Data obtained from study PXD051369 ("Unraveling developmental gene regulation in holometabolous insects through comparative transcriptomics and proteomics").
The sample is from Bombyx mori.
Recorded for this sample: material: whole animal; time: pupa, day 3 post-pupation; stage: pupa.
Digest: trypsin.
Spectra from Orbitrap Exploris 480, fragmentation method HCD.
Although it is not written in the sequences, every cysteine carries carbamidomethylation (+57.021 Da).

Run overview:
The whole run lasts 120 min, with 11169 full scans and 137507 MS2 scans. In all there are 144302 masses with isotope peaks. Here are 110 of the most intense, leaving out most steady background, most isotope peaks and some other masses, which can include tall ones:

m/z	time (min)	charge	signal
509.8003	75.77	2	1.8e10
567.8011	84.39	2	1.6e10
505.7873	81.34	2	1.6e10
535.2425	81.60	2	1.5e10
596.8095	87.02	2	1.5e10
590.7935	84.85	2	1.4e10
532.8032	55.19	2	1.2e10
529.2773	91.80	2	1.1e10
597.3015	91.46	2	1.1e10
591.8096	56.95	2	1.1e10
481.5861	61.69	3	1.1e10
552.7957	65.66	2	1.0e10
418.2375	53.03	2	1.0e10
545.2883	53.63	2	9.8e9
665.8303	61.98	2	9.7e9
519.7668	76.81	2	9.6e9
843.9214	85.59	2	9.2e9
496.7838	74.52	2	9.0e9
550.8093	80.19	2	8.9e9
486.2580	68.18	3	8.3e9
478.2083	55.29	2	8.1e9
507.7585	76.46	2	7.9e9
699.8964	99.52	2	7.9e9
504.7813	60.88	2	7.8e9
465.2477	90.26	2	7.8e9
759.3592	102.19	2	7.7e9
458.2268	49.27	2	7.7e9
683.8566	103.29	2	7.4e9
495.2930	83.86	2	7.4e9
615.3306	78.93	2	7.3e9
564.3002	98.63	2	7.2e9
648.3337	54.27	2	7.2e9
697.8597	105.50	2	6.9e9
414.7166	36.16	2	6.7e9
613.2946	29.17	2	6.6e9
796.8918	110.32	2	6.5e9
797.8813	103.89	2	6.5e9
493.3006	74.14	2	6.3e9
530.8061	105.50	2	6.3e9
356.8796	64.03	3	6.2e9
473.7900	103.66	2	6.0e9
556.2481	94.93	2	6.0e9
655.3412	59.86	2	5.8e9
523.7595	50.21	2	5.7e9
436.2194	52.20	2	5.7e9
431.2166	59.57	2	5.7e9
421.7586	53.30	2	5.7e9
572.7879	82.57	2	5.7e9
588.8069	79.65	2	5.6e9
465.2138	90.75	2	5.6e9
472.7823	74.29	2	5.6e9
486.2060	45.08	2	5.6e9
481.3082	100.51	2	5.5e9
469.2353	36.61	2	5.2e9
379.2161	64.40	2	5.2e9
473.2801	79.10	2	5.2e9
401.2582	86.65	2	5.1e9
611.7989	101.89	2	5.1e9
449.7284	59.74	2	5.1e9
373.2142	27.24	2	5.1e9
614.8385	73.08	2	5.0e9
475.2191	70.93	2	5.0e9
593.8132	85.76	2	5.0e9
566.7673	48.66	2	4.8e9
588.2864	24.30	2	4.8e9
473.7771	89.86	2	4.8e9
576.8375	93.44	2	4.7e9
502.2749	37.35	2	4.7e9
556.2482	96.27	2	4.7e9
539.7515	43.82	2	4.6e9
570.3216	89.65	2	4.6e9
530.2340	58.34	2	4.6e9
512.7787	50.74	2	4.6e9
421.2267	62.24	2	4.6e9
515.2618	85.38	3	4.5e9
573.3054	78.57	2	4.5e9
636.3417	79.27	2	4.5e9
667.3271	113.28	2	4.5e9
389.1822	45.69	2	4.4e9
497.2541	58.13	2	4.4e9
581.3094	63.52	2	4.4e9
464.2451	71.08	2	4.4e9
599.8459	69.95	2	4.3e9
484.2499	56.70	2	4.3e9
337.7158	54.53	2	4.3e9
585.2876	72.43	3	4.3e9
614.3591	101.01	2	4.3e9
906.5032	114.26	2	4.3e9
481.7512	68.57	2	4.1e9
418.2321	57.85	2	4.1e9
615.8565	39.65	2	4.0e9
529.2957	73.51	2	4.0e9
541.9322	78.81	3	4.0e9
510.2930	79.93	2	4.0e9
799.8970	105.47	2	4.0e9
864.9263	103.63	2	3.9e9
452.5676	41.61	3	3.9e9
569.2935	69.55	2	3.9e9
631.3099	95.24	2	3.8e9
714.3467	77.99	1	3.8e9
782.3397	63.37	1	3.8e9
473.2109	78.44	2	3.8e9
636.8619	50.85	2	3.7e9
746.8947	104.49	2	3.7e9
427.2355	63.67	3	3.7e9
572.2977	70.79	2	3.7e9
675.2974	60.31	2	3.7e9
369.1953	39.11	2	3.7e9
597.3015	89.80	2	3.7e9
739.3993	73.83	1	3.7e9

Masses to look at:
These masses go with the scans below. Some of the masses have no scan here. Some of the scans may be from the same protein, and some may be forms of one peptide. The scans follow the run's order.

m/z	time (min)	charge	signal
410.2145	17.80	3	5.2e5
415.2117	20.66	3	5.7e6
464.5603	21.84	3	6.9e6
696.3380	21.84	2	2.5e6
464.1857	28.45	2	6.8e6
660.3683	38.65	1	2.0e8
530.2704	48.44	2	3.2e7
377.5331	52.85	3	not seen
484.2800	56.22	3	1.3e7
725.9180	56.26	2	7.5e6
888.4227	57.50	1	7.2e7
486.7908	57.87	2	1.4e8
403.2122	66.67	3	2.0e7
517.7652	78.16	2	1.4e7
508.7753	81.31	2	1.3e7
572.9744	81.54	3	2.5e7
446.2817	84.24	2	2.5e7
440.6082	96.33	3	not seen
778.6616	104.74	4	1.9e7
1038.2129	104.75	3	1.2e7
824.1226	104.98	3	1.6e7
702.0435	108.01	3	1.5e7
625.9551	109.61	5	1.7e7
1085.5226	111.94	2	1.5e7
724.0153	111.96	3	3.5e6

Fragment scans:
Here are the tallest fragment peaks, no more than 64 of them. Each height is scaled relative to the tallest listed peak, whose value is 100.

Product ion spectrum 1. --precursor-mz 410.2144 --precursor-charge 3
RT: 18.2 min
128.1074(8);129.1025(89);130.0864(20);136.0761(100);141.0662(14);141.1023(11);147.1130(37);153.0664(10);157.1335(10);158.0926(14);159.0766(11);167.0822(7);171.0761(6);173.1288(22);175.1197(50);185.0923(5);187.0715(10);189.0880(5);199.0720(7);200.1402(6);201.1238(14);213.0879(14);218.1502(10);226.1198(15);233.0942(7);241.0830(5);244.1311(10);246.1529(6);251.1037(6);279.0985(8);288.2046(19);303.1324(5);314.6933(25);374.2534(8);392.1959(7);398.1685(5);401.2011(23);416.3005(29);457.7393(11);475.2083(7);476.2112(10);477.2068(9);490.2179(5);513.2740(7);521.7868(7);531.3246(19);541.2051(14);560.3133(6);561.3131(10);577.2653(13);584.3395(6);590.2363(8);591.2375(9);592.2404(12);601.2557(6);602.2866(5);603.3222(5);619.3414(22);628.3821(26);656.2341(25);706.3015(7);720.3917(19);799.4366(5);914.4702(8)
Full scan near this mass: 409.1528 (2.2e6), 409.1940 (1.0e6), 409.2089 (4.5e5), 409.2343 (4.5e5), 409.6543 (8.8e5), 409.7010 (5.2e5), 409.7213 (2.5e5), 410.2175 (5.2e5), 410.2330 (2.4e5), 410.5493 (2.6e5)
What each peak is: 158.09 y1-NH3+ | 159.08 a2+ | 175.12 y1+ | 187.07 b2+ | 200.14 y3-NH3++ | 288.20 y2+ | 314.69 y5++ | 398.17 b8-H2O++ | 416.30 y3+ | 457.74 y8++ | 513.27 y9-NH3++ | 521.79 y9++ | 531.32 y4+ | 601.26 b6+ | 628.38 y5+ | 799.44 y7+ | 914.47 y8+
Candidate peptides:
1. ADKDGNPDKIR, probability 99%
From: serine--tRNA ligase (101743384, A0A8R1WGZ4)

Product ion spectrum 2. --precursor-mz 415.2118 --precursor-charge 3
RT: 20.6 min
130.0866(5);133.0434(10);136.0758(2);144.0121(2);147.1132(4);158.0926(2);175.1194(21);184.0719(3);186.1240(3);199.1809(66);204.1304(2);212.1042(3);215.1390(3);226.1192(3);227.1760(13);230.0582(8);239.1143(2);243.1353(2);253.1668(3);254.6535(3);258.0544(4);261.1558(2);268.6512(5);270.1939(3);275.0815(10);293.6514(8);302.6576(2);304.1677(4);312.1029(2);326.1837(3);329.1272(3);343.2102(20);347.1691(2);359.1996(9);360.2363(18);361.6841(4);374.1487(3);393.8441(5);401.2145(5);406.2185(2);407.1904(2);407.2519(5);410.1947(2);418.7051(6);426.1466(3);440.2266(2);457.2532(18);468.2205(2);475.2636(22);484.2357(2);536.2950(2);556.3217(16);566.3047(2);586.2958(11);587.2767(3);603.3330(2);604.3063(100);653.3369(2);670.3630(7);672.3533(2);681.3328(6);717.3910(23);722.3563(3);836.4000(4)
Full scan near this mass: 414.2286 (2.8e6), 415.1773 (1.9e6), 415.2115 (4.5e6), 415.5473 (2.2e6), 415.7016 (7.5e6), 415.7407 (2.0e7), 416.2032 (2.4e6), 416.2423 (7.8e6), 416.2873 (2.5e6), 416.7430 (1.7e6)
What each peak is: 130.09 y1-NH3+ | 147.11 y1+ | 204.13 b3++ | 253.17 b2-NH3+ | 261.16 y2+ | 268.65 b4++ | 270.19 b2+ | 304.17 b5++ | 361.68 b6++ | 407.25 b3+ | 410.19 b7-NH3++ | 418.71 b7++ | 536.30 b4+ | 722.36 b6+ | 836.40 b7+
Candidate peptides:
1. LRHEADNFNK, probability 90%
From: serine--tRNA ligase (101743384, A0A8R1WGZ4)
Looks chimeric with: CNVNPAR (2+, m/z 415.70): 175.12 y1+ | 275.08 b2+ | 343.21 y3+ | 374.15 b3+ | 457.25 y4+ | 556.32 y5+ | 670.36 y6+

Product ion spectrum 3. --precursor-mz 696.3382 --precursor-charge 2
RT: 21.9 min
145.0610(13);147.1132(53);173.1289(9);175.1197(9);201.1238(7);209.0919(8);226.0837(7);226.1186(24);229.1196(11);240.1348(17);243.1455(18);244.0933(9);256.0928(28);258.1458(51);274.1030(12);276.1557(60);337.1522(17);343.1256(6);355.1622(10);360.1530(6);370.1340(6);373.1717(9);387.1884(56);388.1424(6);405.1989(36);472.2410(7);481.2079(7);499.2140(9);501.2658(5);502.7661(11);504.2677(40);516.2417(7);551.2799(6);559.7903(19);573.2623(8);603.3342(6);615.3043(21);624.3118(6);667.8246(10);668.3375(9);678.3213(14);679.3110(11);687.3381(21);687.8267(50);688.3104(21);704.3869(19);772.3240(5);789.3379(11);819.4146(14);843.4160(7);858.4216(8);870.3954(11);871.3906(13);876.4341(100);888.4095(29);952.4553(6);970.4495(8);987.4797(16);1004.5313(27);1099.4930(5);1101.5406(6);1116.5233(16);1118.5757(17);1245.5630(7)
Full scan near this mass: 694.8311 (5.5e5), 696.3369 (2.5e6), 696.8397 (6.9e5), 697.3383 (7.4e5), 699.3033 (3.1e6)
What each peak is: 145.06 b2+ | 147.11 y1+ | 173.13 int TV-CO | 201.12 int TV | 226.08 int EN-H2O | 229.12 int VE | 243.15 int NK | 244.09 int EN | 256.09 b3-H2O+ | 258.15 y2-H2O+ | 274.10 b3+ | 276.16 y2+ | 360.15 a4+ | 370.13 b4-H2O+ | 373.17 int GDTV | 387.19 y3-H2O+ | 388.14 b4+ | 405.20 y3+ | 499.21 b5-NH3+ | 502.77 y9++ | 504.27 y4+ | 516.24 b5+ | 551.28 y10-NH3++ | 559.79 y10++ | 573.26 b6+ | 603.33 y5+ | 615.30 y11-H2O++ | 624.31 y11++ | 667.82 y12++ | 687.34 precursor-H2O++ | 687.83 precursor-NH3++ | 704.39 y6+ | 772.32 b8-NH3+ | 789.34 b8+ | 819.41 y7+ | 858.42 y8-H2O+ | 870.40 b9-H2O+ | 871.39 b9-NH3+ | 876.43 y8+ | 888.41 b9+ | 970.45 b10-NH3+ | 987.48 b10+ | 1004.53 y9+ | 1099.49 b11-NH3+ | 1101.54 y10-NH3+ | 1116.52 b11+ | 1118.58 y10+ | 1245.56 b12+
Candidate peptides:
1. GSENKGDTVVEEK, probability 99%
From: serine--tRNA ligase (101743384, A0A8R1WGZ4)

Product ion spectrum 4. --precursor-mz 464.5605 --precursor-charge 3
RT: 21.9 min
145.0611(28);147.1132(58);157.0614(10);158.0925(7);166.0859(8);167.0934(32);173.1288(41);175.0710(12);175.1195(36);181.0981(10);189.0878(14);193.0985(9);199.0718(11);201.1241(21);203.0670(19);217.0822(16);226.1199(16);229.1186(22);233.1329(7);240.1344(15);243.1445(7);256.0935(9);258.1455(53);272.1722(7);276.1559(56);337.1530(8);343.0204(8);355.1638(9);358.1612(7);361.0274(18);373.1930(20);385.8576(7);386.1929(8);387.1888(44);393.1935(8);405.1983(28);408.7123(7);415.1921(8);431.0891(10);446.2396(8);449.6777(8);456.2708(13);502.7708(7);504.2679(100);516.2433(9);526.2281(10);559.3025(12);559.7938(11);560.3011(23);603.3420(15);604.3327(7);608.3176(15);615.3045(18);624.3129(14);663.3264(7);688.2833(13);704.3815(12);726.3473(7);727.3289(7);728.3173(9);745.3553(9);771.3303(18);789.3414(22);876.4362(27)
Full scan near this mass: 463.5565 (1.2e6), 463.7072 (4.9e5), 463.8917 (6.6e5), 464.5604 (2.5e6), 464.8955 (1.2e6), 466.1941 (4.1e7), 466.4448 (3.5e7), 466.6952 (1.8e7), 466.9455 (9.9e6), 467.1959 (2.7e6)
Same neutral mass as scan 3, in a different charge state and at about the same time. Recurring here: that scan's y3+, y4+, y5+, y6+, y8+, y9++, y10++ and y11++.
What each peak is: 145.06 b2+ | 147.11 y1+ | 173.13 int TV-CO | 189.09 int SE-CO | 199.07 int SE-H2O | 201.12 int TV | 217.08 int SE | 229.12 int VE | 243.14 int NK | 256.09 b3-H2O+ | 258.15 y2-H2O+ | 276.16 y2+ | 358.16 int VEE | 387.19 y3-H2O+ | 405.20 y3+ | 415.19 int NKGD | 502.77 y9++ | 504.27 y4+ | 516.24 b5+ | 559.79 y10++ | 603.34 y5+ | 615.30 y11-H2O++ | 624.31 y11++ | 688.28 b7+ | 704.38 y6+ | 771.33 b8-H2O+ | 789.34 b8+ | 876.44 y8+
Candidate peptides:
1. GSENKGDTVVEEK, probability 99%
From: serine--tRNA ligase (101743384, A0A8R1WGZ4)

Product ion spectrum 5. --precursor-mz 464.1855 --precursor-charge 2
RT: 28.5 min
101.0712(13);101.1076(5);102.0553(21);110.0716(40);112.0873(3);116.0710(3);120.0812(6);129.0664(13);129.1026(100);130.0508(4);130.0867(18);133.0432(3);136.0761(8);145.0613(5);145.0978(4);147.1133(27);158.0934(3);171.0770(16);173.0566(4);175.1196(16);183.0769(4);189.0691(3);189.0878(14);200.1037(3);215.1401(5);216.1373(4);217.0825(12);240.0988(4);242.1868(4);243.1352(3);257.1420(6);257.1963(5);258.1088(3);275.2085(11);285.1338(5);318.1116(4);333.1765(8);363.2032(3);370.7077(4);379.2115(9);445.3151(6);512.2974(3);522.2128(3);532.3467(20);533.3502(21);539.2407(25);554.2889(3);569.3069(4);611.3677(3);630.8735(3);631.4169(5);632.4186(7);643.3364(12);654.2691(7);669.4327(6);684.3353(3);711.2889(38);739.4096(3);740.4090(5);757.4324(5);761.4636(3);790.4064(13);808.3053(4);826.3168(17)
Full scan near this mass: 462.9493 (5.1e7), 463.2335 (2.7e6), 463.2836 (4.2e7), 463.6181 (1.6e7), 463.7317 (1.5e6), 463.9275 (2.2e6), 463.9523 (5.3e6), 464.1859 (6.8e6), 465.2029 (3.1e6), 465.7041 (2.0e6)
What each peak is: 112.09 R-NH3 immonium | 120.08 F immonium | 133.04 C(cam) immonium | 158.09 y1-NH3+ | 175.12 y1+ | 189.09 a2+ | 217.08 b2+ | 379.21 y3+ | 522.21 y4-NH3+ | 539.24 y4+ | 654.27 y5+ | 711.29 y6+ | 808.31 y7-H2O+ | 826.32 y7+
Candidate peptides:
1. TDGDCGFR, probability 99%
From: serine--tRNA ligase (101743384, A0A8R1WGZ4)

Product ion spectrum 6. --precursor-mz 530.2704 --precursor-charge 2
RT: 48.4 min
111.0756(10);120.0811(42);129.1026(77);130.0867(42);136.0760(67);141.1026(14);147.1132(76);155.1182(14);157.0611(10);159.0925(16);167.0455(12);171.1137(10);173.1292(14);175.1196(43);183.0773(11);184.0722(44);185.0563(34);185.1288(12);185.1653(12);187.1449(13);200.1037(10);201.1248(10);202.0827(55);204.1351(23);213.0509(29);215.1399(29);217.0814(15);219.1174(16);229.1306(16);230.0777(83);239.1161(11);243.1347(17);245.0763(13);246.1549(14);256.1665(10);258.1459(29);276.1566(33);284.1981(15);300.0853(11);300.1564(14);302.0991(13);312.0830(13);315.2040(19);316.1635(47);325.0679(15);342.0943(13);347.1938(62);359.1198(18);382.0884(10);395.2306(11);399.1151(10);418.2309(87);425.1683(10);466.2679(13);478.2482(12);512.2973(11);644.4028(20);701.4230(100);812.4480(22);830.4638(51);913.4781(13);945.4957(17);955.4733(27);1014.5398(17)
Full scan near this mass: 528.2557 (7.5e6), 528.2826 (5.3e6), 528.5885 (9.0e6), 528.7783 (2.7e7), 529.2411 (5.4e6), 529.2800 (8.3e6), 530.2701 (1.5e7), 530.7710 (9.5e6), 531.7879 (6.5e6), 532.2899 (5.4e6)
What each peak is: 129.10 y1-H2O+ | 130.09 y1-NH3+ | 147.11 y1+ | 171.11 int GL | 185.13 int LA | 202.08 a2+ | 213.05 b2-NH3+ | 217.08 int DE-CO | 230.08 b2+ | 245.08 int DE | 256.17 int LAA | 258.15 y2-H2O+ | 276.16 y2+ | 284.20 int GLL | 300.16 int EGL | 302.10 int DEG | 342.09 b3-NH3+ | 347.19 y3+ | 359.12 b3+ | 399.12 b4-NH3+ | 418.23 y4+ | 644.40 y6+ | 701.42 y7+ | 812.45 y8-H2O+ | 830.46 y8+ | 945.50 y9+
Candidate peptides:
1. NDEGLLAAEK, probability 99%
From: serine--tRNA ligase (101743384, A0A8R1WGZ4)

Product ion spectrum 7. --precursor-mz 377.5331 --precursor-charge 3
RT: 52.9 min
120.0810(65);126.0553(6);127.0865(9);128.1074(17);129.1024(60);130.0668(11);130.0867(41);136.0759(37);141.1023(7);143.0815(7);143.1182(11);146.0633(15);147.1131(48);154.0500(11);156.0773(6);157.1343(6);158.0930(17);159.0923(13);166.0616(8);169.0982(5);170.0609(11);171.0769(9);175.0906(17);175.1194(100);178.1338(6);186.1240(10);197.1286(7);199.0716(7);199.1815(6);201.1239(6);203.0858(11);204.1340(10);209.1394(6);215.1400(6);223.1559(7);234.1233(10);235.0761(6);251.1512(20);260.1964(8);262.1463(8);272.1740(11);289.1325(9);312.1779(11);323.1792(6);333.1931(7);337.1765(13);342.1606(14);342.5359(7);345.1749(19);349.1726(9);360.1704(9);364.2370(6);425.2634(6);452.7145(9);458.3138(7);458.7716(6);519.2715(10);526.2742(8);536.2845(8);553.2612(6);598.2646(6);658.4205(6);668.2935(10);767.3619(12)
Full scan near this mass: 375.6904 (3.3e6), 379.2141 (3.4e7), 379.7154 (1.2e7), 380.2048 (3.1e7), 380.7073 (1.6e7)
What each peak is: -
Candidate peptides: no confident match

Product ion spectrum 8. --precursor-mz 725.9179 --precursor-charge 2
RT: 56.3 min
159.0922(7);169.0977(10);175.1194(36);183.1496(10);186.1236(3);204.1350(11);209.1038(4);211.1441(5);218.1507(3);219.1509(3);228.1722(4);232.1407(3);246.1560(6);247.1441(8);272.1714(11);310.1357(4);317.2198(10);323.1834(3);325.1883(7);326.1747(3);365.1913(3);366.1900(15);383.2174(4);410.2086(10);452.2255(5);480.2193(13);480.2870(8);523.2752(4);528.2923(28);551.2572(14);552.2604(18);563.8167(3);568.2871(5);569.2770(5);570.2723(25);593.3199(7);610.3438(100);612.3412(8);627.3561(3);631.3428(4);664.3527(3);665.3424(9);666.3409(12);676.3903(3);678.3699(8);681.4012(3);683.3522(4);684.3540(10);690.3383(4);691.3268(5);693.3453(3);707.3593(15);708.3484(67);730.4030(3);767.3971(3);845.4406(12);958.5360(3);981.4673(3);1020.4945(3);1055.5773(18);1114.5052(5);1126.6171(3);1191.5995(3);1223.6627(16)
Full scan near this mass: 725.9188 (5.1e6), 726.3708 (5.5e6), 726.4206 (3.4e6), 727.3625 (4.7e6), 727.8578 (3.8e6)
What each peak is: 211.14 b2-NH3+ | 218.15 y2+ | 228.17 b2+ | 528.29 y11++ | 563.82 y12++ | 612.34 y13++ | 631.34 y7+ | 676.39 y14++ | 730.40 y8+ | 845.44 y9+ | 958.54 y10+ | 1055.58 y11+ | 1126.62 y12+ | 1223.66 y13+
Candidate peptides:
1. VKPAPIDVEAAAAAK, probability 99%
From: serine--tRNA ligase (101743384, A0A8R1WGZ4)

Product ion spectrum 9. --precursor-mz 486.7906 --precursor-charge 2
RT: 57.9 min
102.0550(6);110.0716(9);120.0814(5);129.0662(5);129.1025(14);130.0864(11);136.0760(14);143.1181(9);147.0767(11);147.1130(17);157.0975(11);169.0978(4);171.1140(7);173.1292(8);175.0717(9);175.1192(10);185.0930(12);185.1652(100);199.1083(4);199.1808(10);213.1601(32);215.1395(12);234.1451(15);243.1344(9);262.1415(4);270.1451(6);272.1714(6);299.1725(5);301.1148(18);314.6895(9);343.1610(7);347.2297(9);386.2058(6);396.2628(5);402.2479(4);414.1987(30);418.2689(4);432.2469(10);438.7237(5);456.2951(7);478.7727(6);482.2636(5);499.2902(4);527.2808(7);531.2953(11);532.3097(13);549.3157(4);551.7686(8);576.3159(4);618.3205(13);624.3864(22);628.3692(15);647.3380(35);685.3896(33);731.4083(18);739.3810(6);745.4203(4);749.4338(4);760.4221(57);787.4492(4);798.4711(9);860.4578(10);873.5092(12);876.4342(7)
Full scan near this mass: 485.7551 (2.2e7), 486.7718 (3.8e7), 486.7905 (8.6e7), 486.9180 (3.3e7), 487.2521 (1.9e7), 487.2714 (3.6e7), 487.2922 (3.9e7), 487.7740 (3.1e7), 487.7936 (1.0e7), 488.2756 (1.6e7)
What each peak is: 129.10 y1-H2O+ | 130.09 y1-NH3+ | 147.11 y1+ | 185.17 a2+ | 213.16 b2+ | 234.15 y2+ | 299.17 int NAI | 301.11 int DNA | 343.16 int IDN | 347.23 y3+ | 386.21 int NAIS | 414.20 int IDNA | 418.27 y4+ | 532.31 y5+ | 647.34 y6+ | 760.42 y7+ | 873.51 y8+
Candidate peptides:
1. VLIDNAISK, probability 99%
From: serine--tRNA ligase (101743384, A0A8R1WGZ4)

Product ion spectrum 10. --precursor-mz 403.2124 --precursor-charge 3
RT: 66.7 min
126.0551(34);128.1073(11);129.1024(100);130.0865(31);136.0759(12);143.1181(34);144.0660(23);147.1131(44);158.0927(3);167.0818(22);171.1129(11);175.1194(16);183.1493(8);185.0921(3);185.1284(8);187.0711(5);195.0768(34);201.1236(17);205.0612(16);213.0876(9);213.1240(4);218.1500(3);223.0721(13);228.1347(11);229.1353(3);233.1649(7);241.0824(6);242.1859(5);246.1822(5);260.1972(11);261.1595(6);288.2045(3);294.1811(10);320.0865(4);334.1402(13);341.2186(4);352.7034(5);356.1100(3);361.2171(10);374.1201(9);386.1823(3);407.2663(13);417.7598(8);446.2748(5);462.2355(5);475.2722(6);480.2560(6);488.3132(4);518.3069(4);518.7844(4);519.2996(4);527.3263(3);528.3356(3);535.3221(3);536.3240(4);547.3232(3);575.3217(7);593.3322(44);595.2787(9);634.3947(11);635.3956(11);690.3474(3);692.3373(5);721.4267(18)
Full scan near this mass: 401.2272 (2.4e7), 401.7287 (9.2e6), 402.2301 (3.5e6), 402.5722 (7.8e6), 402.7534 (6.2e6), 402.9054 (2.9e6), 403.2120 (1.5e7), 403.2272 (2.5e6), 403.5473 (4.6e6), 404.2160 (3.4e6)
What each peak is: 129.10 y1-H2O+ | 130.09 y1-NH3+ | 147.11 y1+ | 241.08 b2-H2O+ | 356.11 b3-H2O+ | 374.12 b3+ | 417.76 y7++ | 475.27 y8++ | 488.31 y4+
Candidate peptides:
1. EEDKFALVEK, probability 75%
2. LKKCCEELK, probability 5%
The fragments do not clearly separate these candidates.
From: Protein prenyltransferase alpha subunit repeat-containing protein 1 (A0A8R2AMQ4), if the peptide is right

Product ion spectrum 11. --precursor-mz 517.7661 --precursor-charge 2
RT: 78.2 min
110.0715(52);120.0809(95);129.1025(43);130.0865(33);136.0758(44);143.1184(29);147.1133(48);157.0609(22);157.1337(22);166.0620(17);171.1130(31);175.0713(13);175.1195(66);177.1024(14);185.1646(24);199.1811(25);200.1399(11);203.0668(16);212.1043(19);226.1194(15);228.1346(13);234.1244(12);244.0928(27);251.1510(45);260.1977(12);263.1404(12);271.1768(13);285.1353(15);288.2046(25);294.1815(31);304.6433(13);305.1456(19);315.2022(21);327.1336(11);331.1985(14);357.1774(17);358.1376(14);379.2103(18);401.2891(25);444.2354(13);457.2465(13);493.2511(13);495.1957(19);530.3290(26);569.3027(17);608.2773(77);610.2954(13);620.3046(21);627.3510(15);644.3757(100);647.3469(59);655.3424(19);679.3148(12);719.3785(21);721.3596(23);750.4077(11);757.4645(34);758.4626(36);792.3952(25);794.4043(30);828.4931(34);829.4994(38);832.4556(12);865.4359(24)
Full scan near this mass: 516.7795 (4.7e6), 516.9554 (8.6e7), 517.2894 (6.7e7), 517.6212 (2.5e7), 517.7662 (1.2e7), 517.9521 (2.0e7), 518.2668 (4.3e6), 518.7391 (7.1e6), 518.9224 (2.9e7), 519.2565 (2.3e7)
What each peak is: 120.08 F immonium | 129.10 y1-H2O+ | 130.09 y1-NH3+ | 136.08 Y immonium | 147.11 y1+ | 175.07 a2+ | 203.07 b2+ | 294.18 y2+ | 457.25 y3+ | 620.30 y4+ | 719.38 y5+ | 832.46 y6+
Candidate peptides:
1. SDIVYYFK, probability 99%
From: Leprecan-like alpha-helical domain-containing protein (A0A8R2DP18)
Looks chimeric with: LHQNDIAINELIR (3+, m/z 516.96): 175.12 y1+ | 251.15 b2+ | 288.20 y2+ | 379.21 b3+ | 401.29 y3+ | 493.25 b4+ | 530.33 y4+ | 608.28 b5+ | 644.38 y5+ | 721.36 b6+ | 828.49 y7+

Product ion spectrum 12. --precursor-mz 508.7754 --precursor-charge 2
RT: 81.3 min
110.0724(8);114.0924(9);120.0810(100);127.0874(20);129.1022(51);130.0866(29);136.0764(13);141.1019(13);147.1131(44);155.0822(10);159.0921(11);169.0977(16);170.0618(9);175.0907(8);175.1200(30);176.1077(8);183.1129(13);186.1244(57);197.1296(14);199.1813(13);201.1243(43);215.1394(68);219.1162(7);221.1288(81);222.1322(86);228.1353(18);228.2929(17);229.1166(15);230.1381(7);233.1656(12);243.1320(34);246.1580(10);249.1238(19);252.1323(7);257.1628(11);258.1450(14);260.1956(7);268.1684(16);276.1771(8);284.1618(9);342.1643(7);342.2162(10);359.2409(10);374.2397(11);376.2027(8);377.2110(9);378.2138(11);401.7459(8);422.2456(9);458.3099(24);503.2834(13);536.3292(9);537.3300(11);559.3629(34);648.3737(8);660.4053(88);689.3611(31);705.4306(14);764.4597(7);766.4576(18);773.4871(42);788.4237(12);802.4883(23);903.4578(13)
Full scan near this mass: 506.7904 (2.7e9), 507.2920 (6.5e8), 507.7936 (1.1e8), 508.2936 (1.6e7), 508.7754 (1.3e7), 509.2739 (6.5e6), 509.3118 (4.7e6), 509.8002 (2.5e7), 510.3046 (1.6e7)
What each peak is: 129.10 y1-H2O+ | 130.09 y1-NH3+ | 147.11 y1+ | 159.09 W immonium | 201.12 a2+ | 229.12 b2+ | 260.20 y2+ | 374.24 y3+ | 503.28 y4+ | 689.36 y5+ | 788.42 y6+ | 903.46 y7+
Candidate peptides:
1. LDVWENLK, probability 99%
From: Small ribosomal subunit protein mS31 (101736059, A0A8R2C814)

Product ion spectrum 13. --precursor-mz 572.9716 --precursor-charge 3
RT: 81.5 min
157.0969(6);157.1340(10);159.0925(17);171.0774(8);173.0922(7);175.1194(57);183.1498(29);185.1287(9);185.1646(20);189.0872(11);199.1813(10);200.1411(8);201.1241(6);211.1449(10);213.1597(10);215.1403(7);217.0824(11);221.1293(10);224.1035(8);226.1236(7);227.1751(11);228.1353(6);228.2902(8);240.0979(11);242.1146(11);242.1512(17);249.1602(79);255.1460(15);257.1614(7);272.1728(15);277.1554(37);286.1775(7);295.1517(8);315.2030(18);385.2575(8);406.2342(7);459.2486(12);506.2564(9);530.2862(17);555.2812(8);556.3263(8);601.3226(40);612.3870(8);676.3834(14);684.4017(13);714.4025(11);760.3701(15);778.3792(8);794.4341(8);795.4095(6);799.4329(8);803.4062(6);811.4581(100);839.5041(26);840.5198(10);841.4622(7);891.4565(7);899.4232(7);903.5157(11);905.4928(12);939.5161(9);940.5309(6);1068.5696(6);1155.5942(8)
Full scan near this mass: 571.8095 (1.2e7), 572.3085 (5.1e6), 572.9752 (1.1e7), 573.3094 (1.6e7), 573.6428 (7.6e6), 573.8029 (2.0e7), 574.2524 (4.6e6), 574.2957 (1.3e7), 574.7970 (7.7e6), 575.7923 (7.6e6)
What each peak is: 157.13 int IA-CO | 171.08 int TS-H2O | 173.09 int AT | 175.12 y1+ | 183.15 int PI-CO | 185.13 int IA | 189.09 int TS | 199.18 int LI-CO | 211.14 int PI | 217.08 int SE | 227.18 int LI | 249.16 a2+ | 277.16 b2+ | 286.18 int IAT | 295.15 y2-NH3+ | 406.23 y7++ | 459.25 y3+ | 530.29 y4+ | 601.32 y5+ | 714.40 y6+ | 794.43 y7-NH3+ | 811.46 y7+ | 939.52 y8+ | 1068.57 y9+ | 1155.59 y10+
Candidate peptides:
1. YLIATSEQPIAAFHR, probability 90%
From: serine--tRNA ligase (101743384, A0A8R1WGZ4)

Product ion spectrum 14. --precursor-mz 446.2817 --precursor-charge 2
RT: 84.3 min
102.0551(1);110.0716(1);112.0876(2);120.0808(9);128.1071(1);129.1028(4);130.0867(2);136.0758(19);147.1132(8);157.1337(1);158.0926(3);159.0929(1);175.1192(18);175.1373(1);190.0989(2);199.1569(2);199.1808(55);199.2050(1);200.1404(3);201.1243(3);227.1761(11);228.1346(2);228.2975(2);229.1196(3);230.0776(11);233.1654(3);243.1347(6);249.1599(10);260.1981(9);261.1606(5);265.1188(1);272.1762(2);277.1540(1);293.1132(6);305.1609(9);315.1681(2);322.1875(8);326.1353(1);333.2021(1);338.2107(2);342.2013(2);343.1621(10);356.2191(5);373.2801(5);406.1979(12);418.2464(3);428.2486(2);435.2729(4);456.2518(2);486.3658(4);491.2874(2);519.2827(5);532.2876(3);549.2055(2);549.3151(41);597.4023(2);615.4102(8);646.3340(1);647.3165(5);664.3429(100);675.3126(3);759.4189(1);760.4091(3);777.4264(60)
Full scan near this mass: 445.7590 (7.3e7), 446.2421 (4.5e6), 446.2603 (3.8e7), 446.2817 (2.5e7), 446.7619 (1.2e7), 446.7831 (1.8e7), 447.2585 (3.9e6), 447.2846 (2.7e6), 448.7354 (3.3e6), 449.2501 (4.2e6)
What each peak is: 102.06 E immonium | 129.10 y1-H2O+ | 130.09 y1-NH3+ | 136.08 Y immonium | 147.11 y1+ | 249.16 a2+ | 260.20 y2+ | 277.15 b2+ | 373.28 y3+ | 406.20 b3+ | 486.37 y4+ | 491.29 a4+ | 519.28 b4+ | 597.40 y5-H2O+ | 615.41 y5+
Candidate peptides:
1. IYELLLK, probability 80%
2. LYELLLK, probability 10%
I/L variants: identical fragment masses.
From: Leprecan-like alpha-helical domain-containing protein (A0A8R2DP18)
Looks chimeric with: ILDNIFR (2+, m/z 445.76): 175.12 y1+ | 227.18 b2+ | 322.19 y2+ | 342.20 b3+ | 435.27 y3+ | 549.32 y4+ | 664.34 y5+ | 777.43 y6+

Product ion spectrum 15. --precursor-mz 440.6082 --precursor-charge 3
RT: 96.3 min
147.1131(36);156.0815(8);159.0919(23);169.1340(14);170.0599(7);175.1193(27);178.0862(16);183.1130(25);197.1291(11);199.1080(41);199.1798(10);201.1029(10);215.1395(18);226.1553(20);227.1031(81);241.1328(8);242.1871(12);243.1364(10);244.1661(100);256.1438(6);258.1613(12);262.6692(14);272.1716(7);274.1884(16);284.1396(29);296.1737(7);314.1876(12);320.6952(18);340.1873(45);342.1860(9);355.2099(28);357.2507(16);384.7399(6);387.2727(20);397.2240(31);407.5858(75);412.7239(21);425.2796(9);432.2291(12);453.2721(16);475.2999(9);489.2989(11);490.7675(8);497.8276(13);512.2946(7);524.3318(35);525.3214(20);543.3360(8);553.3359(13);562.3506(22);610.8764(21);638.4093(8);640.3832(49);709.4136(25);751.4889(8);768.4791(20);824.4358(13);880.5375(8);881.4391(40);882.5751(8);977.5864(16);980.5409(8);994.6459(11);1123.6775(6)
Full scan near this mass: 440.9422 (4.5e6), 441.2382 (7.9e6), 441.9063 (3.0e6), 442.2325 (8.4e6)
What each peak is: 147.11 y1+ | 159.09 W immonium | 169.13 a2+ | 197.13 b2+ | 226.16 y2-H2O+ | 244.17 y2+ | 272.17 y4++ | 320.70 y5++ | 340.19 int PEI | 357.25 y3+ | 384.74 y6++ | 397.22 int PWL | 407.59 y10+++ | 453.27 int PEIL | 497.83 y8++ | 525.32 y4-H2O+ | 543.34 y4+ | 562.35 y9++ | 610.88 y10++ | 640.38 y5+ | 768.48 y6+ | 994.65 y8+
Candidate peptides:
1. VPEILKPWLPK, probability 99%
From: serine--tRNA ligase (101743384, A0A8R1WGZ4)

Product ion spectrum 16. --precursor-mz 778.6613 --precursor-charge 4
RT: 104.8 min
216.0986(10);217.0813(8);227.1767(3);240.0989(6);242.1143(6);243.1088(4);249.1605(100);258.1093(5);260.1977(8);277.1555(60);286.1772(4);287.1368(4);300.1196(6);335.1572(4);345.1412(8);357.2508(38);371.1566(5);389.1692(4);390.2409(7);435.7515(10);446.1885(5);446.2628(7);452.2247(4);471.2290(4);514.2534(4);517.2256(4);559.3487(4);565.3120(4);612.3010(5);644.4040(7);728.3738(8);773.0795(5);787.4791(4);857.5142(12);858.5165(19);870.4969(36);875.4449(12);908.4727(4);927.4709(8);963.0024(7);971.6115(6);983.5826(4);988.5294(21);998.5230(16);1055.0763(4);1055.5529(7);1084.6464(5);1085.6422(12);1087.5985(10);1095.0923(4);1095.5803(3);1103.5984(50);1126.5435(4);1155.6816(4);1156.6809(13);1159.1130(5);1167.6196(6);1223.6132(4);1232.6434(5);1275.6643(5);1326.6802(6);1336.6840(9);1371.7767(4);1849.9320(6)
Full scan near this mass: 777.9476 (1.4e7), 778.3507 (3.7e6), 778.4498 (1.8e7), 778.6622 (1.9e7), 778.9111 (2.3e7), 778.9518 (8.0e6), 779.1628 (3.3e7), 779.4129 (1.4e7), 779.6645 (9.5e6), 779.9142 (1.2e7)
What each peak is: 217.08 int SE | 227.18 int LI | 240.10 int EQ-H2O | 249.16 a2+ | 258.11 int EQ | 260.20 y2+ | 277.16 b2+ | 286.18 int IAT | 345.14 int SEQ | 357.25 y3+ | 389.17 int ATSE | 390.24 b3+ | 435.75 y8++ | 446.19 int TSEQ | 514.25 int PESSL | 644.40 y6+ | 870.50 y8+ | 963.00 y16++ | 983.58 y9+ | 998.52 y17++ | 1103.60 y19++ | 1159.11 y20-NH3++ | 1167.62 y20++ | 1275.66 y22++
Candidate peptides:
1. YLIATSEQPIAAFHRDEWLPESSLPIK, probability 99%
From: serine--tRNA ligase (101743384, A0A8R1WGZ4)
Looks chimeric with: LDNQVLFYIYNR (2+, m/z 779.42): 452.22 y3+ | 565.31 y4+ | 728.37 y5+ | 875.44 y6+ | 988.53 y7+ | 1087.60 y8+

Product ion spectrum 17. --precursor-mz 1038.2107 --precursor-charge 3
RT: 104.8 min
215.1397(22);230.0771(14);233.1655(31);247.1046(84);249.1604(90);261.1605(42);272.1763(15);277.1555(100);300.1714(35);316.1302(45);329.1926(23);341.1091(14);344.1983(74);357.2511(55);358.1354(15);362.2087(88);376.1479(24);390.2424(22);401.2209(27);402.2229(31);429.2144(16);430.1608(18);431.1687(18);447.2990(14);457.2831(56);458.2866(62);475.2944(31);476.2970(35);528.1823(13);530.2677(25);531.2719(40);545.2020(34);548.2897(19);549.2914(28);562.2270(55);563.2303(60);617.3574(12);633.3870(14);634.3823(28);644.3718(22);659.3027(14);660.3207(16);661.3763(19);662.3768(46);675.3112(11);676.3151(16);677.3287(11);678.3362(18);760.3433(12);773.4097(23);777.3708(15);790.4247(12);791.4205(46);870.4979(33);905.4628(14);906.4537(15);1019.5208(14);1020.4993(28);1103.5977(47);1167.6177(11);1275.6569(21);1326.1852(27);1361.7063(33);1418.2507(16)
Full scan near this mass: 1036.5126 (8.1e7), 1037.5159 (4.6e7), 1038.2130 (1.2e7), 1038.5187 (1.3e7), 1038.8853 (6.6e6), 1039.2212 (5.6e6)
What each peak is: 249.16 a2+ | 277.16 b2+ | 357.25 y3+ | 390.24 b3+ | 429.21 int EWL | 870.50 y8+ | 906.45 b8+ | 1103.60 y19++ | 1167.62 y20++ | 1275.66 y22++ | 1326.19 y23++ | 1361.71 y24++ | 1418.25 y25++
Candidate peptides:
1. YLIATSEQPIAAFHRDEWLPESSLPIK with an M+1 precursor, probability 90%
From: serine--tRNA ligase (101743384, A0A8R1WGZ4)

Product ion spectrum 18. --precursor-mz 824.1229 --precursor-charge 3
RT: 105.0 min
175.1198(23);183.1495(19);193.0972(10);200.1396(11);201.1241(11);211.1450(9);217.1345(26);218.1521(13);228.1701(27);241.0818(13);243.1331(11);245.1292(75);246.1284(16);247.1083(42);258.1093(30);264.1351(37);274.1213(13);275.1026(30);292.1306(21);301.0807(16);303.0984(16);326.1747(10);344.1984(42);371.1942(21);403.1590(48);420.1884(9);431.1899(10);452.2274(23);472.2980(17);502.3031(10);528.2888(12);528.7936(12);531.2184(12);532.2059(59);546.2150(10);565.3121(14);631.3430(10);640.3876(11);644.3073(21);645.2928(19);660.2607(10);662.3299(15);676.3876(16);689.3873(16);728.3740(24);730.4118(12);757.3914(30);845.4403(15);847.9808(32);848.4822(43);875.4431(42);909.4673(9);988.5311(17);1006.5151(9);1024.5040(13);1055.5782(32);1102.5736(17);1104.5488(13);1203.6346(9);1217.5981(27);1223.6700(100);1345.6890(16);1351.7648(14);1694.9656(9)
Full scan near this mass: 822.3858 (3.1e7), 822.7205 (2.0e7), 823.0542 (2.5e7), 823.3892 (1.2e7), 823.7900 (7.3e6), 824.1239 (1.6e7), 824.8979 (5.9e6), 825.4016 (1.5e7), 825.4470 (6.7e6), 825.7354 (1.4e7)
What each peak is: 183.15 int IP-CO | 200.14 y2-H2O+ | 201.12 y2-NH3+ | 211.15 int IP | 217.13 int PF-CO | 218.15 y2+ | 228.17 int VK | 243.13 int EL | 245.13 int PF | 258.11 int QE | 264.14 a2+ | 274.12 b2-H2O+ | 275.10 b2-NH3+ | 292.13 b2+ | 326.17 int PID | 344.20 int PFV | 371.19 int QEL | 403.16 b3-NH3+ | 420.19 b3+ | 502.30 y6+ | 528.29 y11++ | 528.79 y11++ isotope | 531.22 b4-H2O+ | 532.21 b4-NH3+ | 631.34 y7+ | 640.39 int PFVKPA | 644.31 b5-H2O+ | 645.29 b5-NH3+ | 676.39 y14++ | 730.41 y8+ | 757.39 b6-H2O+ | 845.44 y9+ | 847.98 y17++ | 848.48 y17++ isotope | 1055.58 y11+ | 1223.67 y13+ | 1351.76 y14+ | 1694.97 y17+
Candidate peptides:
1. QYQELIPFVKPAPIDVEAAAAAK with an M+1 precursor, probability 99%
From: serine--tRNA ligase (101743384, A0A8R1WGZ4)

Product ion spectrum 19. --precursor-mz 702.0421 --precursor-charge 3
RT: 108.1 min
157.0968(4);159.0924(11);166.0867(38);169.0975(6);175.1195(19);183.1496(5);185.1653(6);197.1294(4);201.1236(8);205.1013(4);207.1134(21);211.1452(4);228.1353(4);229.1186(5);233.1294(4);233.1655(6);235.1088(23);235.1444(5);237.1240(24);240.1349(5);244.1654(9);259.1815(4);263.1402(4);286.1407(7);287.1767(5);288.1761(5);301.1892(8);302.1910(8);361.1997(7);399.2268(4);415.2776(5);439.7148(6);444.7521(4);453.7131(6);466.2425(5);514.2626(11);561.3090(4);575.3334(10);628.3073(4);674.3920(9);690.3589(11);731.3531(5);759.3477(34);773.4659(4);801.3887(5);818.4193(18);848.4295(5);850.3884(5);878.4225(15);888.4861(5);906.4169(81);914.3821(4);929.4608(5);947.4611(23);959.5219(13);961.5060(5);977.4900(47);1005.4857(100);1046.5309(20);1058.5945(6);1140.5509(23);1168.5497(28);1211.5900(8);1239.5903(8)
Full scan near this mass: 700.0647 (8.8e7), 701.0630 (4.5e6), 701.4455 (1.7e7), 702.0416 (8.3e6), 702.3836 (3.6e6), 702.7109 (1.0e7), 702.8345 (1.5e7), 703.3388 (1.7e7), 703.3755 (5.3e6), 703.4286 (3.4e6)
What each peak is: 159.09 W immonium | 175.12 y1+ | 237.12 b4-NH3++ | 286.14 int DVA | 361.20 y2+ | 399.23 int DVAL | 444.75 b8++ | 561.31 b5+ | 575.33 y4+ | 674.39 b6+ | 690.36 y5+ | 773.47 b7+ | 801.39 y6-NH3+ | 818.42 y6+ | 888.49 b8+ | 929.46 y7-H2O+ | 947.46 y7+ | 959.52 b9+ | 1046.53 y8+ | 1058.59 b10+
Candidate peptides:
1. FKDVALVDAVVEQDTLWR, probability 99%
From: serine--tRNA ligase (101743384, A0A8R1WGZ4)

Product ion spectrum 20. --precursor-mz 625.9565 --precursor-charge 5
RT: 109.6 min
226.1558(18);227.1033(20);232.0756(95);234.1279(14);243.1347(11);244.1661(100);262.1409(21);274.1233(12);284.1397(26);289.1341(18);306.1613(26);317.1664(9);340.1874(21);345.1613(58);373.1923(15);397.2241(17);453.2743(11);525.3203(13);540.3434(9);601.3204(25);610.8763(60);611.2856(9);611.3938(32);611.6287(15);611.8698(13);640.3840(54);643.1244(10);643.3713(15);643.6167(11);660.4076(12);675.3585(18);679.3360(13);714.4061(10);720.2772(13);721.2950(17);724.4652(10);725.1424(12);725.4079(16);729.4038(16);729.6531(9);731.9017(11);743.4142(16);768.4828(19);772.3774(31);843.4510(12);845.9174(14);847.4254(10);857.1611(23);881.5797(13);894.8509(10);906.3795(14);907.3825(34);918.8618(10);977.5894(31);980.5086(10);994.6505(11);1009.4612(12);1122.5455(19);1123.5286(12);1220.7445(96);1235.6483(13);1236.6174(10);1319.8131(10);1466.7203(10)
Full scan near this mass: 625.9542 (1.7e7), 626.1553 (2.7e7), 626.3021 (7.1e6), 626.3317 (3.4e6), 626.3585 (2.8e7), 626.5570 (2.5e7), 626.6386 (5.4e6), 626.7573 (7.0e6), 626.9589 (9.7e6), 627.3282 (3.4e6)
Against scan 15, the neutral mass is about 1805.94 Da heavier. Recurring here: scan 15's y2+, y5+, y6+, y8+ and y10++.
What each peak is: 226.16 y2-H2O+ | 244.17 y2+ | 340.19 int PEI | 345.16 int ICA | 373.19 b3+ | 397.22 int PWL | 453.27 int PEIL | 525.32 y4-H2O+ | 610.88 y10++ | 640.38 y5+ | 660.41 y11++ | 724.47 y12++ | 768.48 y6+ | 857.16 y22+++ | 894.85 y23+++ | 994.65 y8+ | 1220.74 y10+ | 1319.81 y11+
Candidate peptides:
1. VICAILEVHQTEDGIKVPEILKPWLPK, probability 90%
From: serine--tRNA ligase (101743384, A0A8R1WGZ4)

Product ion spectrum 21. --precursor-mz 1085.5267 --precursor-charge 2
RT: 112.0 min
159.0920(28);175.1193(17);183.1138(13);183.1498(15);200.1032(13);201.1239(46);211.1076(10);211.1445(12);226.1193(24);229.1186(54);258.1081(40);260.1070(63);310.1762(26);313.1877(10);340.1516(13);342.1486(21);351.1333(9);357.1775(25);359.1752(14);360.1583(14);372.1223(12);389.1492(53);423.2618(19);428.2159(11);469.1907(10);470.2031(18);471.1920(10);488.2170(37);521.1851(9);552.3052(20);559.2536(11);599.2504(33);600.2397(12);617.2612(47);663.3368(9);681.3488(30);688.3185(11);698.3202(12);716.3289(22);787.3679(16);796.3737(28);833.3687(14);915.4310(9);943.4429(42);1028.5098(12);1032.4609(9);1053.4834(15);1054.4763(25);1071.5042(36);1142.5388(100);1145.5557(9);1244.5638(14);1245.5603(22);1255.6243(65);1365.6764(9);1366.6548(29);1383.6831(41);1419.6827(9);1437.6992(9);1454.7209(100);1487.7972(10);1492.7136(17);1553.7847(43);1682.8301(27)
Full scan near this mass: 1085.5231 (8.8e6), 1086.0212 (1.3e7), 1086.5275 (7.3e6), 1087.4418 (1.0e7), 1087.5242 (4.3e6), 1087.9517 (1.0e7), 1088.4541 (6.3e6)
What each peak is: 200.10 int AQ | 201.12 a2+ | 211.11 b2-H2O+ | 229.12 b2+ | 258.11 int QE | 260.11 int MQ | 310.18 y2+ | 313.19 int AQL | 342.15 b3-H2O+ | 357.18 int QEV | 359.18 int VMQ | 360.16 b3+ | 389.15 int MQE | 423.26 y3+ | 428.22 int QEVA | 470.20 b4-H2O+ | 471.19 b4-NH3+ | 488.22 b4+ | 521.19 int FDEE | 552.31 y4+ | 599.25 b5-H2O+ | 600.24 b5-NH3+ | 617.26 b5+ | 663.34 y5-H2O+ | 681.35 y5+ | 698.32 b6-H2O+ | 716.33 b6+ | 787.37 b7+ | 796.37 y6+ | 915.43 b8+ | 943.44 y7+ | 1028.51 b9+ | 1053.48 y8-H2O+ | 1054.48 y8-NH3+ | 1071.50 y8+ | 1142.54 y9+ | 1255.62 y10+ | 1365.68 y11-H2O+ | 1366.65 y11-NH3+ | 1383.68 y11+ | 1437.70 y12-NH3+ | 1454.72 y12+ | 1553.78 y13+ | 1682.83 y14+
Candidate peptides:
1. EVMQEVAQLAQFDEELYK, probability 99%
From: serine--tRNA ligase (101743384, A0A8R1WGZ4)

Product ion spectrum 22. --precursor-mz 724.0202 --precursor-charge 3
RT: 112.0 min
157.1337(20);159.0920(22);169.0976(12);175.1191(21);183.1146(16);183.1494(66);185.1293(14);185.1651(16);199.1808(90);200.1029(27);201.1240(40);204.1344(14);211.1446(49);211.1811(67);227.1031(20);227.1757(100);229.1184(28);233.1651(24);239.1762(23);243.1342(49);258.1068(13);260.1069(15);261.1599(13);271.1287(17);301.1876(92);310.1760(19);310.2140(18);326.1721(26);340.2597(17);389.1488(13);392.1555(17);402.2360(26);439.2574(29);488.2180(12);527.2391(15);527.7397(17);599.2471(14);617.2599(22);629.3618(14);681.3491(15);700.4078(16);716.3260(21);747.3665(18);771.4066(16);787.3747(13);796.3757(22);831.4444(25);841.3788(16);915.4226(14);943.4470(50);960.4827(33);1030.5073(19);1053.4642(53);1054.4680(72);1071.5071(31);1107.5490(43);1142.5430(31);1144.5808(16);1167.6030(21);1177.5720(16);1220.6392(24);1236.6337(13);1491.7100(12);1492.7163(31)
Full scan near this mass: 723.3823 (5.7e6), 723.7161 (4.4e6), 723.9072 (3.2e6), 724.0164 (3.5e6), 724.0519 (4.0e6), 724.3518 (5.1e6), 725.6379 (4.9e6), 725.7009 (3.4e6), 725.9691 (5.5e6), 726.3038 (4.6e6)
Same neutral mass as scan 21, in a different charge state and at about the same time. Recurring here: scan 21's b7+, b8+, y2+, y5+, y6+, y7+, y8+ and y9+.
What each peak is: 201.12 a2+ | 229.12 b2+ | 310.18 y2+ | 389.15 int MQE | 488.22 b4+ | 527.24 y8-H2O++ | 527.74 y8-NH3++ | 599.25 b5-H2O+ | 617.26 b5+ | 681.35 y5+ | 716.33 b6+ | 787.37 b7+ | 796.38 y6+ | 915.42 b8+ | 943.45 y7+ | 1054.47 y8-NH3+ | 1071.51 y8+ | 1142.54 y9+
Candidate peptides:
1. EVMQEVAQLAQFDEELYK, probability 99%
From: serine--tRNA ligase (101743384, A0A8R1WGZ4)

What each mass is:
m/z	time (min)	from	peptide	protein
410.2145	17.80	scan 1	ADKDGNPDKIR	serine--tRNA ligase (A0A8R1WGZ4)
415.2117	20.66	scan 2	LRHEADNFNK	serine--tRNA ligase (A0A8R1WGZ4)
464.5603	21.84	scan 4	GSENKGDTVVEEK	serine--tRNA ligase (A0A8R1WGZ4)
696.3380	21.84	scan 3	GSENKGDTVVEEK	serine--tRNA ligase (A0A8R1WGZ4)
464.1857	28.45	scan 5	TDGDCGFR	serine--tRNA ligase (A0A8R1WGZ4)
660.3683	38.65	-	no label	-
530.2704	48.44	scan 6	NDEGLLAAEK	serine--tRNA ligase (A0A8R1WGZ4)
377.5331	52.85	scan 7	no label	-
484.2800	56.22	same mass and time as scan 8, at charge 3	VKPAPIDVEAAAAAK	serine--tRNA ligase (A0A8R1WGZ4)
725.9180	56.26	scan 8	VKPAPIDVEAAAAAK	serine--tRNA ligase (A0A8R1WGZ4)
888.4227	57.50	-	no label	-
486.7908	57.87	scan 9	VLIDNAISK	serine--tRNA ligase (A0A8R1WGZ4)
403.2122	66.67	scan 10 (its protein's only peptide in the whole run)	EEDKFALVEK (uncertain)	Protein prenyltransferase alpha subunit repeat-containing protein 1 (A0A8R2AMQ4), if the peptide is right (rests on one peptide)
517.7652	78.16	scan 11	SDIVYYFK	Leprecan-like alpha-helical domain-containing protein (A0A8R2DP18)
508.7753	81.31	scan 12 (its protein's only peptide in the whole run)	LDVWENLK	Small ribosomal subunit protein mS31 (A0A8R2C814) (rests on one peptide)
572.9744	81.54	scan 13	YLIATSEQPIAAFHR	serine--tRNA ligase (A0A8R1WGZ4)
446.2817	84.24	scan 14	IYELLLK (I or L uncertain)	Leprecan-like alpha-helical domain-containing protein (A0A8R2DP18)
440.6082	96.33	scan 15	VPEILKPWLPK	serine--tRNA ligase (A0A8R1WGZ4)
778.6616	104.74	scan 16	YLIATSEQPIAAFHRDEWLPESSLPIK	serine--tRNA ligase (A0A8R1WGZ4)
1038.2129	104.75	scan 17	YLIATSEQPIAAFHRDEWLPESSLPIK with an M+1 precursor	serine--tRNA ligase (A0A8R1WGZ4)
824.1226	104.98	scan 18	QYQELIPFVKPAPIDVEAAAAAK with an M+1 precursor	serine--tRNA ligase (A0A8R1WGZ4)
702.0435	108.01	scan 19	FKDVALVDAVVEQDTLWR	serine--tRNA ligase (A0A8R1WGZ4)
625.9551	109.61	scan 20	VICAILEVHQTEDGIKVPEILKPWLPK	serine--tRNA ligase (A0A8R1WGZ4)
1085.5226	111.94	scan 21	EVMQEVAQLAQFDEELYK	serine--tRNA ligase (A0A8R1WGZ4)
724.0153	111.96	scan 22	EVMQEVAQLAQFDEELYK	serine--tRNA ligase (A0A8R1WGZ4)

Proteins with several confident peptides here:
- Scans 1, 2, 3, 4, 5, 6, 8, 9, 13, 15, 16, 17, 18, 19, 20, 21 and 22: 14 peptides of serine--tRNA ligase (101743384, A0A8R1WGZ4). These scans cover residues 10-20, 27-44, 46-55, 110-128, 159-166, 233-250, 255-294 and 437-486 of its 494 residues.
- Scans 11 and 14: 2 peptides of Leprecan-like alpha-helical domain-containing protein (A0A8R2DP18). These scans cover residues 89-95 and 332-339 of its 366 residues.